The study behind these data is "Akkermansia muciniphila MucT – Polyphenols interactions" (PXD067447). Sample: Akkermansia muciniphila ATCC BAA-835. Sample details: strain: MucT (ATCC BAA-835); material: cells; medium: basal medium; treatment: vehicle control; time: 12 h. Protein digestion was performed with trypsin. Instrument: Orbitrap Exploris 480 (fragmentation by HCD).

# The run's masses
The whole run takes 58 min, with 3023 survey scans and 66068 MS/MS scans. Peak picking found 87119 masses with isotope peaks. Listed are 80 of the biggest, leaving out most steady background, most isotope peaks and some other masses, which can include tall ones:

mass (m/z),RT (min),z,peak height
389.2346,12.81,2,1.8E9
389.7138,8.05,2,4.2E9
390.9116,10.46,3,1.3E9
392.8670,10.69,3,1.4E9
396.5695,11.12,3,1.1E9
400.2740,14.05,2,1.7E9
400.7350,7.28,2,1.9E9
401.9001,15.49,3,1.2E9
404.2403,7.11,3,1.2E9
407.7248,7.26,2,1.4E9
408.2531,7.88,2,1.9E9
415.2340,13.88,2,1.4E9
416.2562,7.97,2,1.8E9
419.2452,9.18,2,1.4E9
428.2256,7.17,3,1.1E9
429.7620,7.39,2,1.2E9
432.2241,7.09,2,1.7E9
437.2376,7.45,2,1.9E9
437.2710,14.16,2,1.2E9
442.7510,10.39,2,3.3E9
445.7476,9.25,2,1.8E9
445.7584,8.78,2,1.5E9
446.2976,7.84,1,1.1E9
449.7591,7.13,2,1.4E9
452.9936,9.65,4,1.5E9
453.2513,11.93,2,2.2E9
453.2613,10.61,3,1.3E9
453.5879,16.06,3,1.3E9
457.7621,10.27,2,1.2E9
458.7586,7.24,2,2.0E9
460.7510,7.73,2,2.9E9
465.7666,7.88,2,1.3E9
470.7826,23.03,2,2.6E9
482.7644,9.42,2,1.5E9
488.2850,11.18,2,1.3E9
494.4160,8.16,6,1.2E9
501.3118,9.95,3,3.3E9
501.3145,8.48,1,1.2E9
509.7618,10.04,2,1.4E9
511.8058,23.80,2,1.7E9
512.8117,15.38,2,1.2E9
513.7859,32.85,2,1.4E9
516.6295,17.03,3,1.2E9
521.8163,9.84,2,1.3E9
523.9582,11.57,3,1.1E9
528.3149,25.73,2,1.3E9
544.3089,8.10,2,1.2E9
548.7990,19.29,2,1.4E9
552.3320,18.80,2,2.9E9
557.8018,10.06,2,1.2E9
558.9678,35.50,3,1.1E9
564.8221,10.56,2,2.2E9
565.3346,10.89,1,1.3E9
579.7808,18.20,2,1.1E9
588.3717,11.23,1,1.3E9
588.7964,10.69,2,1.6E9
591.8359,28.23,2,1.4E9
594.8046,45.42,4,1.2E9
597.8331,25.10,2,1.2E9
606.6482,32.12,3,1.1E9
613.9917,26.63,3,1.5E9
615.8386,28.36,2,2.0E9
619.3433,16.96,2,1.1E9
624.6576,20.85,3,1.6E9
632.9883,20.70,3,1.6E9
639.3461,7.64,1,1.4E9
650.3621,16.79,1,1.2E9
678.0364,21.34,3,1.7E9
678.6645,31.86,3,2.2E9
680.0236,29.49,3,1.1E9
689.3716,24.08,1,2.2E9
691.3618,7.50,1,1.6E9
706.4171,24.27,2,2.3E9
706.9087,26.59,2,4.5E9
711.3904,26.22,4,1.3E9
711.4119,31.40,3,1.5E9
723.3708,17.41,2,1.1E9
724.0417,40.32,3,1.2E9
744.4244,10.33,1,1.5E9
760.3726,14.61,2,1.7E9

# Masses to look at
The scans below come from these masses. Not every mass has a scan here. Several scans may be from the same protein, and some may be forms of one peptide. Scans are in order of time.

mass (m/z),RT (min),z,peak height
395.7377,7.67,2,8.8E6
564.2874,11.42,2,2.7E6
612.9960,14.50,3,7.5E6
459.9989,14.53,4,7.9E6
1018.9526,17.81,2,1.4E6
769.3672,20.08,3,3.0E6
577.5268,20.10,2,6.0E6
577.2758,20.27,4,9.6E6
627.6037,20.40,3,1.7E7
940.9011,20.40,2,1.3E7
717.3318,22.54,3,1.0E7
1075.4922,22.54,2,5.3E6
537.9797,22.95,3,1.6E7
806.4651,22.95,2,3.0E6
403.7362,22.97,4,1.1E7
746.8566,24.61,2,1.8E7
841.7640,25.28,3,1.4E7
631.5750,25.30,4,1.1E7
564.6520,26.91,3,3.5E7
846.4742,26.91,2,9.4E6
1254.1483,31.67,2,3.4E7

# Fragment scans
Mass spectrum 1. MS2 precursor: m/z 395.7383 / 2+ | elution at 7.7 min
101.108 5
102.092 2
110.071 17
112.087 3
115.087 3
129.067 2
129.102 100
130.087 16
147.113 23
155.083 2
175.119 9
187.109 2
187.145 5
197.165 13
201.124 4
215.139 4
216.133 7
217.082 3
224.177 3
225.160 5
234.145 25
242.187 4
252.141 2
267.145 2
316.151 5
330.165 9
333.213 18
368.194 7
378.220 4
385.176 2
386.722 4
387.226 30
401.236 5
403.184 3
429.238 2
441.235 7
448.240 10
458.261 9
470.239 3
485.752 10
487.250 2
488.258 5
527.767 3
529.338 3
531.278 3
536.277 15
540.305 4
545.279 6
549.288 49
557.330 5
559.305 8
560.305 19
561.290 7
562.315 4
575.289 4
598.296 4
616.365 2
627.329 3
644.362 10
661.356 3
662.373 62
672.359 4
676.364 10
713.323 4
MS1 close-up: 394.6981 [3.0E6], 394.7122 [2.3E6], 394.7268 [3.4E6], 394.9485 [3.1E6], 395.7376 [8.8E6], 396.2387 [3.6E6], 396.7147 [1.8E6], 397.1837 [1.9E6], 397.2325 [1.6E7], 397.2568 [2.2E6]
Top hit: KLTDVSK (confidence 99%)
Assignments: 129.102 y1-H2O, 662.373 y6, 549.288 y5, 387.226 p-NH3++, 234.145 y2, 147.113 y1, 333.213 y3, 130.087 y1-NH3, 448.240 y4, 644.362 b6, 330.165 internal LTD, 458.261 b4, 216.133 y2-H2O, 441.235 b4-NH3, 187.145 internal LT-CO, 101.108 a1, 557.330 b5, 225.160 b2-NH3, 316.151 internal TDV, 540.305 b5-NH3, 215.139 internal LT, 242.187 b2, 403.184 internal TDVS, 531.278 y5-H2O, 224.177 b2-H2O, 627.329 b6-NH3, 217.082 internal TD, 529.338 a5, 429.238 internal LTDV, 187.109 internal VS, 616.365 a6

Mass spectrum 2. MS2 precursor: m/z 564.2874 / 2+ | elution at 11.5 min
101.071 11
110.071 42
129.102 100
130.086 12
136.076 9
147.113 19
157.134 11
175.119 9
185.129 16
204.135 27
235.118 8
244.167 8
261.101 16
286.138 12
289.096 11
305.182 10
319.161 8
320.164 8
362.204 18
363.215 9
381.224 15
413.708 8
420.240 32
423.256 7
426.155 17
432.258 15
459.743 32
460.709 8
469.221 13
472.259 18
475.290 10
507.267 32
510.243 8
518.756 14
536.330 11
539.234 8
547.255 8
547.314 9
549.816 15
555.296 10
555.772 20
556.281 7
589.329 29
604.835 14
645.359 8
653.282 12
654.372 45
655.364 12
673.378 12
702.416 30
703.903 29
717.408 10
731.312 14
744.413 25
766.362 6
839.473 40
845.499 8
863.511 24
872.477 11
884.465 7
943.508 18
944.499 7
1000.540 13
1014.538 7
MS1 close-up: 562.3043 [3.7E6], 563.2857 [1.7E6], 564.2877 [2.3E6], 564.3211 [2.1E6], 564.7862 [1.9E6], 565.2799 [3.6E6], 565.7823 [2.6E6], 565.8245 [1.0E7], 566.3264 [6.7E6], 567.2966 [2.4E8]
Top hit: NC[Propionamide]HINIGTGK (confidence 90%)
Assignments: 129.102 y1-H2O, 110.071 imm(H), 839.473 y8, 507.267 y9++, 420.240 y8++, 702.416 y7, 589.329 y6, 204.135 y2, 555.772 p-NH3++, 147.113 y1, 362.204 y4, 426.155 b3, 261.101 a2, 653.282 b5, 130.086 y1-NH3, 289.096 b2, 305.182 y3, 475.290 y5, 539.234 b4, 766.362 b6

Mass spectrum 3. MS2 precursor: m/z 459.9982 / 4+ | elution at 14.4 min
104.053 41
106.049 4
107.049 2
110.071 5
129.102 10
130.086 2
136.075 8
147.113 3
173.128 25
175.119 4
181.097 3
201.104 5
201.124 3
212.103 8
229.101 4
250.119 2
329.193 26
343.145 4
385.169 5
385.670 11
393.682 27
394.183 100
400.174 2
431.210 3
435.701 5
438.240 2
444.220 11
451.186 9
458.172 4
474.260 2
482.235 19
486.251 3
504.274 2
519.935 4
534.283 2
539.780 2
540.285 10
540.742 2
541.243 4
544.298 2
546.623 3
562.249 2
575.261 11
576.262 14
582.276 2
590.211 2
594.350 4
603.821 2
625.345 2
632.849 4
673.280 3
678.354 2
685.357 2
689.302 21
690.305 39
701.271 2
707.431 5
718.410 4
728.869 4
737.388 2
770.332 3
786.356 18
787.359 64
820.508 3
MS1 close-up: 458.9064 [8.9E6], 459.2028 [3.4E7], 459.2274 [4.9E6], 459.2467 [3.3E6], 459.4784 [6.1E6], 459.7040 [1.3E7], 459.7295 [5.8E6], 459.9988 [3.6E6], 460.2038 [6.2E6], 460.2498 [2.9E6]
Top hit: SLEDKGYSHLIGRPHK (confidence 90%)
Assignments: 173.128 a2, 129.102 y1-H2O, 136.075 imm(Y), 707.431 y6, 110.071 imm(H), 632.849 y11++, 594.350 y5, 728.869 b13++, 486.251 b13+++, 201.124 b2, 820.508 y7, 147.113 y1, 438.240 y15++++, 130.086 y1-NH3
Probable second peptide in the scan: MPNMDGPR/2 at m/z 459.20, with 175.119 y1, 229.101 b2, 329.193 y3, 343.145 b3, 444.220 y4, 575.261 y5, 689.302 y6, 786.356 y7

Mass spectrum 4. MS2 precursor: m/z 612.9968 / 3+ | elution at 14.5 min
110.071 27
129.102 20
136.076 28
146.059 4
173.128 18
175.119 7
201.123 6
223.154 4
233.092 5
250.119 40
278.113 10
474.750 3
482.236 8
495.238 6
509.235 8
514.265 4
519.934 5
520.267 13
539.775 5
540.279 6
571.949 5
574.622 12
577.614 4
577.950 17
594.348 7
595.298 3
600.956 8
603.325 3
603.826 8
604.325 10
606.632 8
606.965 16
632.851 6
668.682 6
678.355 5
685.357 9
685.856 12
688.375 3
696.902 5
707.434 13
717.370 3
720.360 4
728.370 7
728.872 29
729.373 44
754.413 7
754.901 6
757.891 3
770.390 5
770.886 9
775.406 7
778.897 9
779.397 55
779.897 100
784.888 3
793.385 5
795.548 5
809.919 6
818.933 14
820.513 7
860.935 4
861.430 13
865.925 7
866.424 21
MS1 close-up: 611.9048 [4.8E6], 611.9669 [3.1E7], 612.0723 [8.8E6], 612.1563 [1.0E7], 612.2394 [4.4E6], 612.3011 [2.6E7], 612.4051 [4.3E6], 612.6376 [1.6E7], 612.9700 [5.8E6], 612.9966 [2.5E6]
Same neutral mass as scan 3, at another charge and at about the same time. The peaks in common include that scan's b2, b13++, y5, y6, y7 and y11++.
Top hit: SLEDKGYSHLIGRPHK (confidence 99%)
Assignments: 729.373 b13++ isotope, 728.872 b13++, 136.076 imm(Y), 110.071 imm(H), 129.102 y1-H2O, 173.128 a2, 818.933 y14++, 707.434 y6, 509.235 b9++, 754.413 y13++, 594.348 y5, 820.513 y7, 632.851 y11++, 809.919 y14-H2O++, 201.123 b2, 696.902 y12++, 793.385 b7, 720.360 b13-NH3++, 688.375 y12-NH3++

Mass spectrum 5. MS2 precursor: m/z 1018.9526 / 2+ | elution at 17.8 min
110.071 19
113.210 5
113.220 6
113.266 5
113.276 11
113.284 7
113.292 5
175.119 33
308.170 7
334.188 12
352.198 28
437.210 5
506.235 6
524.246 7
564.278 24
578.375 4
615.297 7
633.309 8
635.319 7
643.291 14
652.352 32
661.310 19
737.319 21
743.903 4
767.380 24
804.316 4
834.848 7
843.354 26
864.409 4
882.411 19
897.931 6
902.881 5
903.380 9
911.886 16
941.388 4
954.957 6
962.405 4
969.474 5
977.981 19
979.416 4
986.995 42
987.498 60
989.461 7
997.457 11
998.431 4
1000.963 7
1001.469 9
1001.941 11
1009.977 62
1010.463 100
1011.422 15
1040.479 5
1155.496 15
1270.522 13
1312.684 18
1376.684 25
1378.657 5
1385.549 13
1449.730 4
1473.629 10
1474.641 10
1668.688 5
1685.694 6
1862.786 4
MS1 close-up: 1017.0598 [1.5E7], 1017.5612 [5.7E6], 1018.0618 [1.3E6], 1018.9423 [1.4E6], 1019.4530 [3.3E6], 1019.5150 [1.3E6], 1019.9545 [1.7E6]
Top hit: LTHPDAFEEDDDSYARR (confidence 99%)
Assignments: 175.119 y1, 652.352 y5, 352.198 b3, 843.354 y14++, 767.380 y6, 564.278 b5, 737.319 y12++, 110.071 imm(H), 882.411 y7, 911.886 y15++, 1155.496 b10, 1270.522 b11, 1385.549 b12, 334.188 b3-H2O, 1474.641 y12 isotope, 1473.629 y12, 903.380 y15-NH3++, 635.319 b6, 834.848 y14-NH3++, 1685.694 y14, 1668.688 y14-NH3, 902.881 y15-H2O++, 1040.479 b9, 979.416 y8-H2O, 1862.786 b16, 962.405 y16++

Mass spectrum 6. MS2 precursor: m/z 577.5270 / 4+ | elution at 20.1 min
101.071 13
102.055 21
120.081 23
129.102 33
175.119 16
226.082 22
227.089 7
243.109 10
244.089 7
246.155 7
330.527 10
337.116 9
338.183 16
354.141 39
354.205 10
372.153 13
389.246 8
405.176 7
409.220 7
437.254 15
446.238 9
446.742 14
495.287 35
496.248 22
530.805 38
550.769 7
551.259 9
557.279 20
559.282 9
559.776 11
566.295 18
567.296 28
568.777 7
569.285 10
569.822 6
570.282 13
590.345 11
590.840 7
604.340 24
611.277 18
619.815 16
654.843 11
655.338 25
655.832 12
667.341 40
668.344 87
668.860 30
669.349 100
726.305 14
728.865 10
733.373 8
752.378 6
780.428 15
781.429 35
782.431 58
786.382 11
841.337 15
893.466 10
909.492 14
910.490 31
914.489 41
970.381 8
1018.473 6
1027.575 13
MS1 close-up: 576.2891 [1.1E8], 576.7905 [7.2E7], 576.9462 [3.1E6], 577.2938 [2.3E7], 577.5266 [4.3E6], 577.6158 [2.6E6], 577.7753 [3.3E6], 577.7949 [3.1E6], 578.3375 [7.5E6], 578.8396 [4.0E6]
Top hit: RLRLTHPDAFEEDDDSYAR with an M+1 precursor (confidence 99%)
Assignments: 530.805 b9++, 495.287 b8++, 668.860 b11++, 604.340 b10++, 120.081 imm(F), 496.248 y4, 102.055 imm(E), 611.277 y5, 175.119 y1, 841.337 y7, 726.305 y6, 330.527 b8+++, 354.205 b9+++, 446.238 b11+++, 389.246 b6++, 733.373 b12++, 970.381 y8, 409.220 y3, 246.155 y2

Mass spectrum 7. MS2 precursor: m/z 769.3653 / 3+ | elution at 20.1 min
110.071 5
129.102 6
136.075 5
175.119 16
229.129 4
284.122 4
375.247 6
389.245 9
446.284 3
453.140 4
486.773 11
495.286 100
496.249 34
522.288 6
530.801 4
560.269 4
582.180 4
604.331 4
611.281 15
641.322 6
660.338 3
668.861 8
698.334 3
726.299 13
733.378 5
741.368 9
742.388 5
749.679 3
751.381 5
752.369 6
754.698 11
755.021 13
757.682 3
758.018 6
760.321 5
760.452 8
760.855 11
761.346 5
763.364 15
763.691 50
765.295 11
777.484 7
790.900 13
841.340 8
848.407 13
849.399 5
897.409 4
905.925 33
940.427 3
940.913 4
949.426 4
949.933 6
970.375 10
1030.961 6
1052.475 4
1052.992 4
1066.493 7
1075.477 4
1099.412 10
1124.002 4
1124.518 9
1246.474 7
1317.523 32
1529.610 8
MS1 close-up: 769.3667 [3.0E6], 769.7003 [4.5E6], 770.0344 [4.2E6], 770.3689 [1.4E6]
Top hit: RLRLTHPDAFEEDDDSYAR (confidence 99%)
Assignments: 495.286 b8++, 763.691 p-NH3+++, 496.249 y4, 905.925 b15++, 1317.523 y11, 175.119 y1, 763.364 p-H2O+++, 611.281 y5, 848.407 b14++, 790.900 b13++, 726.299 y6, 486.773 b8-NH3++, 765.295 y13++, 1099.412 y9, 970.375 y8, 389.245 b6++, 668.861 b11++, 760.452 b6-NH3, 841.340 y7, 1529.610 y13, 1066.493 b18++, 1246.474 y10, 777.484 b6, 522.288 b9-NH3++, 949.933 b16++ isotope, 1030.961 b17++, 110.071 imm(H), 136.075 imm(Y), 733.378 b12++, 604.331 b10++, 940.913 y16++, 530.801 b9++, 229.129 y2-NH3, 1075.477 y18++, 949.426 b16++, 897.409 b15-NH3++, 284.122 internal PDA, 660.338 b11-NH3++, 940.427 b16-H2O++

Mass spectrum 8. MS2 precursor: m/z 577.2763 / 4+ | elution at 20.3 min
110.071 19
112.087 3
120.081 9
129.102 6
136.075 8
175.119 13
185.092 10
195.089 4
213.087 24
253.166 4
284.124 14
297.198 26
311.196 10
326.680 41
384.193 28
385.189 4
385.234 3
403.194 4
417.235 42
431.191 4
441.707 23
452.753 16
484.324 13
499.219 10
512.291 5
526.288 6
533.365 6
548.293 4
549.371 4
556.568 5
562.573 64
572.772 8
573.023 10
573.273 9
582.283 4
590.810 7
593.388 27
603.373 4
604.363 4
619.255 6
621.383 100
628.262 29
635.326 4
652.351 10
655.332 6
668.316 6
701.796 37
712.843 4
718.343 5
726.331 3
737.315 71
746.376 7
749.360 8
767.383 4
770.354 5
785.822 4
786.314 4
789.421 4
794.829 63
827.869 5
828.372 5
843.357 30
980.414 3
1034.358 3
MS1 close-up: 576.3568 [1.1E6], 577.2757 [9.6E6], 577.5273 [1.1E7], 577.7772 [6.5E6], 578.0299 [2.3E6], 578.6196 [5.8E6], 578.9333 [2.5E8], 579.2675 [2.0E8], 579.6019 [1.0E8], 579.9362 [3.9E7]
Against scan 5, this peptide measures about 269.19 Da heavier. The peaks in common include that scan's y1, y5, y6, y12++ and y14++. Shifted by that mass: that scan's b3 to 621.383 (b5 here).
Top hit: LRLTHPDAFEEDDDSYARR (confidence 99%)
Assignments: 621.383 b5, 737.315 y12++, 562.573 y14+++, 794.829 y13++, 417.235 b7++, 326.680 y5++, 701.796 y11++, 843.357 y14++, 628.262 y10++, 384.193 y6++, 593.388 a5, 213.087 internal PD, 441.707 y7++, 110.071 imm(H), 452.753 b8++, 284.124 internal PDA, 484.324 b4, 175.119 y1, 311.196 b5++, 573.023 p-NH3++++, 185.092 internal PD-CO, 499.219 y8++, 652.351 y5, 120.081 imm(F), 573.273 p-NH3++++ isotope, 572.772 p-H2O++++, 136.075 imm(Y), 590.810 b10++, 619.255 y10-H2O++, 655.332 b11++, 526.288 b9++, 828.372 b14++ isotope, 827.869 b14++, 770.354 b13++, 603.373 b5-H2O, 635.326 y5-NH3, 712.843 b12++, 786.314 y13-NH3++, 253.166 b2-NH3, 785.822 y13-H2O++, 548.293 y4-NH3, 431.191 internal PDAF, 767.383 y6, 385.234 y3-NH3, 980.414 y8-NH3, 112.087 imm(R-NH3)

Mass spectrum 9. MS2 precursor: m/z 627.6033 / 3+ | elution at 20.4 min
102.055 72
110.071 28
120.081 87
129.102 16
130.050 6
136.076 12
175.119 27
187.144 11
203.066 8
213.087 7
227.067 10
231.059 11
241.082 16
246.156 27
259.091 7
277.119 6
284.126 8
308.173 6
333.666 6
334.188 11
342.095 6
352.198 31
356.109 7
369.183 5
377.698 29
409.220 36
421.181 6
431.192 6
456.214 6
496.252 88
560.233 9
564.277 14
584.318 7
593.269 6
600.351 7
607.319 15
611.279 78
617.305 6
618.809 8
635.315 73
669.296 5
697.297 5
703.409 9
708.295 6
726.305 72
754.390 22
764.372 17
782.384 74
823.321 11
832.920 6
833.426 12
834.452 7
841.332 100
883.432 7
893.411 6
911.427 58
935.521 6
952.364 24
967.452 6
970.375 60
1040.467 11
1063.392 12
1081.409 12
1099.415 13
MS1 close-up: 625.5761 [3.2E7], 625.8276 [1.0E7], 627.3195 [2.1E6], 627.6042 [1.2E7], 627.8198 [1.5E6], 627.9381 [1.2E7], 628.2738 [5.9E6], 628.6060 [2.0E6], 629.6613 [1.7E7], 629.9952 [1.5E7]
Relative to scan 5, this peptide measures about 156.10 Da lighter. The peaks in common include that scan's b3, b5, b6, b9 and y1. Shifted by that mass: that scan's y5 to 496.252 (y4 here), y6 to 611.279 (y5 here), y7 to 726.305 (y6 here).
Top hit: LTHPDAFEEDDDSYAR (confidence 99%)
Assignments: 841.332 y7, 496.252 y4, 120.081 imm(F), 611.279 y5, 782.384 b7, 635.315 b6, 726.305 y6, 102.055 imm(E), 970.375 y8, 911.427 b8, 409.220 y3, 352.198 b3, 110.071 imm(H), 175.119 y1, 246.156 y2, 952.364 y8-H2O, 754.390 a7, 764.372 b7-H2O, 241.082 internal EE-H2O, 607.319 a6, 564.277 b5, 1099.415 y9, 1081.409 y9-H2O, 136.076 imm(Y), 231.059 internal DD, 823.321 y7-H2O, 334.188 b3-H2O, 187.144 a2, 1040.467 b9, 560.233 internal PDAFE, 284.126 internal PDA, 203.066 internal DS, 883.432 a8, 259.091 internal EE, 213.087 internal PD, 617.305 b6-H2O, 277.119 internal FE, 708.295 y6-H2O, 893.411 b8-H2O, 593.269 y5-H2O, 431.192 internal PDAF, 456.214 b8++, 421.181 internal HPDA

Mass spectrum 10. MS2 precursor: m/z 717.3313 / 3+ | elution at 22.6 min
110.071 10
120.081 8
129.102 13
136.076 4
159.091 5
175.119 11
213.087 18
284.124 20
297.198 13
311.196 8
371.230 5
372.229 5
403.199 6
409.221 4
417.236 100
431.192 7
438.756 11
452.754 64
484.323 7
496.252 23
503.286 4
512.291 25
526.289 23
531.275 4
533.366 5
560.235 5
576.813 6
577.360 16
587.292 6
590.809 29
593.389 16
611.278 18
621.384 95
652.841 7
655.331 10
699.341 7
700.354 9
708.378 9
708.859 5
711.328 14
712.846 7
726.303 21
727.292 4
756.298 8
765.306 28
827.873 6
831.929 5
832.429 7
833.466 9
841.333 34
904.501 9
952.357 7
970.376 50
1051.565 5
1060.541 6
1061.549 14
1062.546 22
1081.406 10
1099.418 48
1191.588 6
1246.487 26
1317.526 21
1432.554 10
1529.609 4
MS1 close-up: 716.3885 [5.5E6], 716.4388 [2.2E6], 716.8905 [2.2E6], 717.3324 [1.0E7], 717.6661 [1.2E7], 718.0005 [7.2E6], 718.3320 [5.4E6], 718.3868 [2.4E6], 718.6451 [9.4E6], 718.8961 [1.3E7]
Against scan 7, the neutral mass is about 156.10 Da lighter. Shared peaks include that scan's y6, y7, y8, y9, y10, y11, y13 and y13++. Moved by the same mass, divided by the ion's charge: that scan's b6 to 621.384 (b5 here), b6++ to 311.196 (b5++ here), b8++ to 417.236 (b7++ here), b9++ to 452.754 (b8++ here), b10++ to 526.289 (b9++ here).
Top hit: LRLTHPDAFEEDDDSYAR (confidence 99%)
Assignments: 417.236 b7++, 621.384 b5, 452.754 b8++, 970.376 y8, 1099.418 y9, 841.333 y7, 590.809 b10++, 765.306 y13++, 1246.487 y10, 526.289 b9++, 496.252 y4, 726.303 y6, 1317.526 y11, 284.124 internal PDA, 213.087 internal PD, 611.278 y5, 593.389 a5, 711.328 p-H2O+++, 175.119 y1, 110.071 imm(H), 1081.406 y9-H2O, 1432.554 y12, 655.331 b11++, 904.501 b8, 833.466 b7, 756.298 y13-H2O++, 120.081 imm(F), 311.196 b5++, 431.192 internal PDAF, 712.846 b12++, 484.323 b4, 952.357 y8-H2O, 827.873 b14++, 1051.565 b9, 560.235 internal PDAFE, 1529.609 y13, 409.221 y3, 136.076 imm(Y)

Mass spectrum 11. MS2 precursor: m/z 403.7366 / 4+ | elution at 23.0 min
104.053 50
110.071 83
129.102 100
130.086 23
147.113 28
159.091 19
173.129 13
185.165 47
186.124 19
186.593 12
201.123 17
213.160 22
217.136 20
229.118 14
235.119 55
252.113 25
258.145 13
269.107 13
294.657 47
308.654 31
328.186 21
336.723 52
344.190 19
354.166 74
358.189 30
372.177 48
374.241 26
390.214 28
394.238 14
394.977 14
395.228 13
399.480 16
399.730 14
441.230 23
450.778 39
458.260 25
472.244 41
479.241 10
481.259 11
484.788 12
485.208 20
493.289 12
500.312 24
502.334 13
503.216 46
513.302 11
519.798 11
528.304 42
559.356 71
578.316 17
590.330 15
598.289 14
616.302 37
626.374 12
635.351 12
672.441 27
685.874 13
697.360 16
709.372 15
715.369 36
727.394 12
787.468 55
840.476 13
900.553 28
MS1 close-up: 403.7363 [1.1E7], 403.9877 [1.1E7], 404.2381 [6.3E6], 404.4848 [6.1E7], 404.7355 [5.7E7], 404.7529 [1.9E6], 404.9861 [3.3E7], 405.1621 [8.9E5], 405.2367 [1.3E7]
Top hit: KLTDVSKLHSLGWK (confidence 99%)
Assignments: 129.102 y1-H2O, 110.071 imm(H), 528.304 y9++, 390.214 y3, 147.113 y1, 458.260 b4, 130.086 y1-NH3, 441.230 b4-NH3, 159.091 imm(W), 399.480 p-NH3++++, 590.330 y5, 709.372 y6-H2O, 399.730 p-NH3++++ isotope, 685.874 y12++, 840.476 y7, 258.145 internal SLG, 727.394 y6, 635.351 y11++, 484.788 y8++
Probable second peptide in the scan: HPHMIVLDLGKVQK/4 at m/z 404.49, with 235.119 b2, 372.177 b3, 374.241 y3, 502.334 y4, 503.216 b4, 559.356 y5, 616.302 b5, 672.441 y6, 715.369 b6, 787.468 y7, 900.553 y8

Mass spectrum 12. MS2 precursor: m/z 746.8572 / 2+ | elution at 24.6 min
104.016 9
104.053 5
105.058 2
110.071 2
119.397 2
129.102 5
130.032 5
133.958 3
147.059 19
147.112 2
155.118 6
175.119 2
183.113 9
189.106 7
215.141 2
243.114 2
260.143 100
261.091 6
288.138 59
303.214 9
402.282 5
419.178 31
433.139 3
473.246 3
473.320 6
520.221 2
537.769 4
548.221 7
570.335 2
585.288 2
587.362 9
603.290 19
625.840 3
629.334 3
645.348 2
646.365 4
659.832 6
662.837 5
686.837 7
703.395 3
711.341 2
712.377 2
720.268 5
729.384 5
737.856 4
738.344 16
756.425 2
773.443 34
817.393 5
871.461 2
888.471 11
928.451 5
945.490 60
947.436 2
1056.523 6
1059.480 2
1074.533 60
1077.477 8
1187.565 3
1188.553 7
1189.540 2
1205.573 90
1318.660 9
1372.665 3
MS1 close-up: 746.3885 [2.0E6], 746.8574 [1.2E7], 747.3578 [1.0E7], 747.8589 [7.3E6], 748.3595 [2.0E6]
Top hit: C[Propionamide]LMEGDWNAVRK (confidence 90%)
Assignments: 260.143 a2, 1205.573 y10, 1074.533 y9, 945.490 y8, 288.138 b2, 773.443 y6, 419.178 b3, 603.290 y10++, 147.059 a1, 738.344 p-NH3++, 888.471 y7, 303.214 y2, 587.362 y5, 1318.660 y11, 548.221 b4, 1188.553 y10-NH3, 473.320 y4, 1056.523 y9-H2O, 659.832 y11++, 261.091 internal ME, 104.053 imm(M), 720.268 b6, 402.282 y3, 129.102 y1-H2O, 737.856 p-H2O++, 537.769 y9++, 433.139 internal MEGD, 1187.565 y10-H2O, 473.246 y8++, 147.112 y1, 570.335 y5-NH3

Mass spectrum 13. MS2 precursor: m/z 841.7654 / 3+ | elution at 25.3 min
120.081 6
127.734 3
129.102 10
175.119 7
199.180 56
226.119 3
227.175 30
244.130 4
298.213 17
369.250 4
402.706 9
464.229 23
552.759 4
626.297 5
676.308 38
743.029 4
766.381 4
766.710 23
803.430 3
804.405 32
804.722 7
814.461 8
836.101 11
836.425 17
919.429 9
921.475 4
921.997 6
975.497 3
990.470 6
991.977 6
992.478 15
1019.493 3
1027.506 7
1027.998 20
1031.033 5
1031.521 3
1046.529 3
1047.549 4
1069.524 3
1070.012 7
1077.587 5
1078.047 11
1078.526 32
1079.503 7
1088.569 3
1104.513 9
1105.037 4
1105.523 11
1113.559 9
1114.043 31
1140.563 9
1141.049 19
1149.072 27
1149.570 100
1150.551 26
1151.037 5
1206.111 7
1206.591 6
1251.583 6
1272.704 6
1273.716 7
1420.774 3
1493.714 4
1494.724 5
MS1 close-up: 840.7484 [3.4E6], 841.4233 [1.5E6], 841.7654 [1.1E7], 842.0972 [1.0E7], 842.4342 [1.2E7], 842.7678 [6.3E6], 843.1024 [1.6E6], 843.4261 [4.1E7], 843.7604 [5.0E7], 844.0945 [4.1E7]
Top hit: LIAATAGYRGNLAFNADKPDGTMR (confidence 99%)
Assignments: 199.180 a2, 676.308 y6, 804.405 y7, 227.175 b2, 1149.072 y22++, 464.229 y4, 298.213 b3, 1105.523 y10 isotope, 919.429 y8, 1104.513 y10, 402.706 y7++, 1027.506 y19++, 1273.716 b13 isotope, 175.119 y1, 1272.704 b13, 990.470 y9, 120.081 imm(F), 1251.583 y11, 991.977 y18++, 626.297 y11++, 552.759 y10++, 369.250 b4, 244.130 internal DK, 1105.037 y21-NH3++

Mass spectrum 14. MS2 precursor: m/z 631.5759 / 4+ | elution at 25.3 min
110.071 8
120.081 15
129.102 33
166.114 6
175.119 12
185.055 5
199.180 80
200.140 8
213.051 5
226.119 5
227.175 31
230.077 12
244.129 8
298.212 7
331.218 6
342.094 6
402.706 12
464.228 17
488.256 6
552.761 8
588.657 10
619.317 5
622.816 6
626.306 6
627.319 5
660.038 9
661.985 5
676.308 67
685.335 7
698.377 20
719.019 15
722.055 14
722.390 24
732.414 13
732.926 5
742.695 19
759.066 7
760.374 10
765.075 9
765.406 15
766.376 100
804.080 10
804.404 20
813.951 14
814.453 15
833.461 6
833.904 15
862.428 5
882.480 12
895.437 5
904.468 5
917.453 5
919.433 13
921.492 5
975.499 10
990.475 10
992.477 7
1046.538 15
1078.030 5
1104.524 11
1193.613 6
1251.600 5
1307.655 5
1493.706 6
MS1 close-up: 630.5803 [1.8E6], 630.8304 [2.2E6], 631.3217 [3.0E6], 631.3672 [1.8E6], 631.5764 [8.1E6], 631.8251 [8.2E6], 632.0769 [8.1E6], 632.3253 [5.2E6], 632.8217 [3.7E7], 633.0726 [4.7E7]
Same neutral mass as scan 13, in a different charge state and at about the same time. The peaks in common include scan 13's y4, y6, y7, y7++, y8, y9, y10 and y10++.
Top hit: LIAATAGYRGNLAFNADKPDGTMR (confidence 99%)
Assignments: 766.376 y22+++, 199.180 a2, 676.308 y6, 227.175 b2, 804.404 y7, 742.695 y21+++, 464.228 y4, 120.081 imm(F), 719.019 y20+++, 919.433 y8, 175.119 y1, 402.706 y7++, 1104.524 y10, 804.080 y23+++, 990.475 y9, 552.761 y10++, 244.129 internal DK, 298.212 b3, 685.335 y19+++, 627.319 p-NH3++++, 1078.030 y20++

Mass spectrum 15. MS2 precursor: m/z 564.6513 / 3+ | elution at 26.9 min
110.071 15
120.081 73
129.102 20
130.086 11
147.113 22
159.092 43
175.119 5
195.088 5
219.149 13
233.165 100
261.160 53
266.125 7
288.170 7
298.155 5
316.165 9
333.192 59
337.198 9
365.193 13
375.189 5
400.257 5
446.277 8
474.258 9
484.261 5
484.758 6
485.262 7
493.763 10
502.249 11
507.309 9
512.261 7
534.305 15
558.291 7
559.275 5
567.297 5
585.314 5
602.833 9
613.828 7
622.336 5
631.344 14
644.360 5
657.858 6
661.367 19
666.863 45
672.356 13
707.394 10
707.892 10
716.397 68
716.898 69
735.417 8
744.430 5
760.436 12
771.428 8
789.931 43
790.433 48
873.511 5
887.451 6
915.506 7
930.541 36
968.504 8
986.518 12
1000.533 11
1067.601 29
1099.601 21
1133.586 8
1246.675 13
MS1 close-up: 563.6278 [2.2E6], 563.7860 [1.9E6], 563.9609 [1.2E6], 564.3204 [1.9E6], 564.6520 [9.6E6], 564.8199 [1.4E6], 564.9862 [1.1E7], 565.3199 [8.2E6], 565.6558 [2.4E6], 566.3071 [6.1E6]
Top hit: IFVAGHHGLVGSAIWK (confidence 99%)
Assignments: 233.165 a2, 120.081 imm(F), 716.898 y14++ isotope, 716.397 y14++, 333.192 y2, 261.160 b2, 790.433 y15++ isotope, 666.863 y13++, 789.931 y15++, 159.092 imm(W), 930.541 y9, 1067.601 y10, 147.113 y1, 129.102 y1-H2O, 661.367 y6, 110.071 imm(H), 534.305 y10++, 631.344 y12++, 1246.675 b13, 365.193 internal VAGH, 760.436 y7, 130.086 y1-NH3, 707.892 y14-H2O++ isotope, 707.394 y14-H2O++, 602.833 y11++, 316.165 y2-NH3, 446.277 y3, 266.125 internal AGH, 657.858 y13-H2O++, 622.336 y12-H2O++, 195.088 internal GH

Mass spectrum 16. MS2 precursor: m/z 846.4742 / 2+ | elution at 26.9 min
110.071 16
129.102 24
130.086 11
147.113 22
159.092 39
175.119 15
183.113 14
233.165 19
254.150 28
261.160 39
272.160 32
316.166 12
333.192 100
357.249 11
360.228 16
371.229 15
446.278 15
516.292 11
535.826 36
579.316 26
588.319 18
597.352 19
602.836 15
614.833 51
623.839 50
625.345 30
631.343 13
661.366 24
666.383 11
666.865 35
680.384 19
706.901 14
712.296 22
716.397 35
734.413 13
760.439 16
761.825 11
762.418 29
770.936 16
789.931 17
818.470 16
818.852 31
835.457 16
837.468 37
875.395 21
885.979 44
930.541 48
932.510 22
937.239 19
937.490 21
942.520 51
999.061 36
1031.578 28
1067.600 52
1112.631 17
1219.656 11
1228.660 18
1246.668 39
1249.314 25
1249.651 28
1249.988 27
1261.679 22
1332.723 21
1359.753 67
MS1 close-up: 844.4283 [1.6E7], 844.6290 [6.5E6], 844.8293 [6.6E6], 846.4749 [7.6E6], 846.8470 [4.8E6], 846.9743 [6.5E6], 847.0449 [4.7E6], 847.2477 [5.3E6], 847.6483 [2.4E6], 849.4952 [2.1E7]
The same neutral mass as scan 15, at another charge and at about the same time. Recurring here: scan 15's y7, y9, y10, y11++, y12++, y13++, y14++ and y15++.
Top hit: IFVAGHHGLVGSAIWK (confidence 99%)
Assignments: 333.192 y2, 1359.753 b14, 1067.600 y10, 614.833 b13-H2O++, 623.839 b13++, 930.541 y9, 159.092 imm(W), 1246.668 b13, 261.160 b2, 837.468 p-H2O++, 666.865 y13++, 716.397 y14++, 272.160 internal SAI, 625.345 b6, 1031.578 b10, 254.150 internal SAI-H2O, 579.316 b12-H2O++, 129.102 y1-H2O, 661.366 y6, 1261.679 y12, 147.113 y1, 932.510 b9, 1332.723 y13, 597.352 a6, 680.384 b14++, 233.165 a2, 588.319 b12++, 1228.660 b13-H2O, 789.931 y15++, 110.071 imm(H), 760.439 y7, 360.228 b3, 446.278 y3, 602.836 y11++, 631.343 y12++, 316.166 y2-NH3, 130.086 y1-NH3, 516.292 b10++

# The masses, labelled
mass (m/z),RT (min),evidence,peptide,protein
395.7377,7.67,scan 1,KLTDVSK,fcl
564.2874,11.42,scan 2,NC[Propionamide]HINIGTGK,fcl
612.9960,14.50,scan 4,SLEDKGYSHLIGRPHK,fcl
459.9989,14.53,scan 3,SLEDKGYSHLIGRPHK,fcl
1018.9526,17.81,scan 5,LTHPDAFEEDDDSYARR,def
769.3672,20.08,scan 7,RLRLTHPDAFEEDDDSYAR,def
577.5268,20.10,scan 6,RLRLTHPDAFEEDDDSYAR with an M+1 precursor,def
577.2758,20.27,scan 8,LRLTHPDAFEEDDDSYARR,def
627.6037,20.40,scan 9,LTHPDAFEEDDDSYAR,def
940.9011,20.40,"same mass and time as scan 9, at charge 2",LTHPDAFEEDDDSYAR,def
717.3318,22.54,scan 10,LRLTHPDAFEEDDDSYAR,def
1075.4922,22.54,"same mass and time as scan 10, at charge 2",LRLTHPDAFEEDDDSYAR,def
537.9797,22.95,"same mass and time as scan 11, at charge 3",KLTDVSKLHSLGWK,fcl
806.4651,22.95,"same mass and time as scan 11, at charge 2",KLTDVSKLHSLGWK,fcl
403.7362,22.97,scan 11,KLTDVSKLHSLGWK,fcl
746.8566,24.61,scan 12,C[Propionamide]LMEGDWNAVRK,fcl
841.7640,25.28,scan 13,LIAATAGYRGNLAFNADKPDGTMR,fcl
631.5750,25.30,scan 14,LIAATAGYRGNLAFNADKPDGTMR,fcl
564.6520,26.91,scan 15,IFVAGHHGLVGSAIWK,fcl
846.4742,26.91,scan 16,IFVAGHHGLVGSAIWK,fcl
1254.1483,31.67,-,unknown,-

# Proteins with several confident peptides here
- Scans 1, 2, 3, 4, 11, 12, 13, 14, 15 and 16: 7 peptides of GDP-L-fucose synthase (fcl, B2URI8). These scans cover residues 7-38, 194-205, 281-290 and 300-337 of its 362 residues.
- Scans 5, 6, 7, 8, 9 and 10: 5 peptides of Peptide deformylase (def, B2UMC6). These scans cover residues 185-204 of its 226 residues.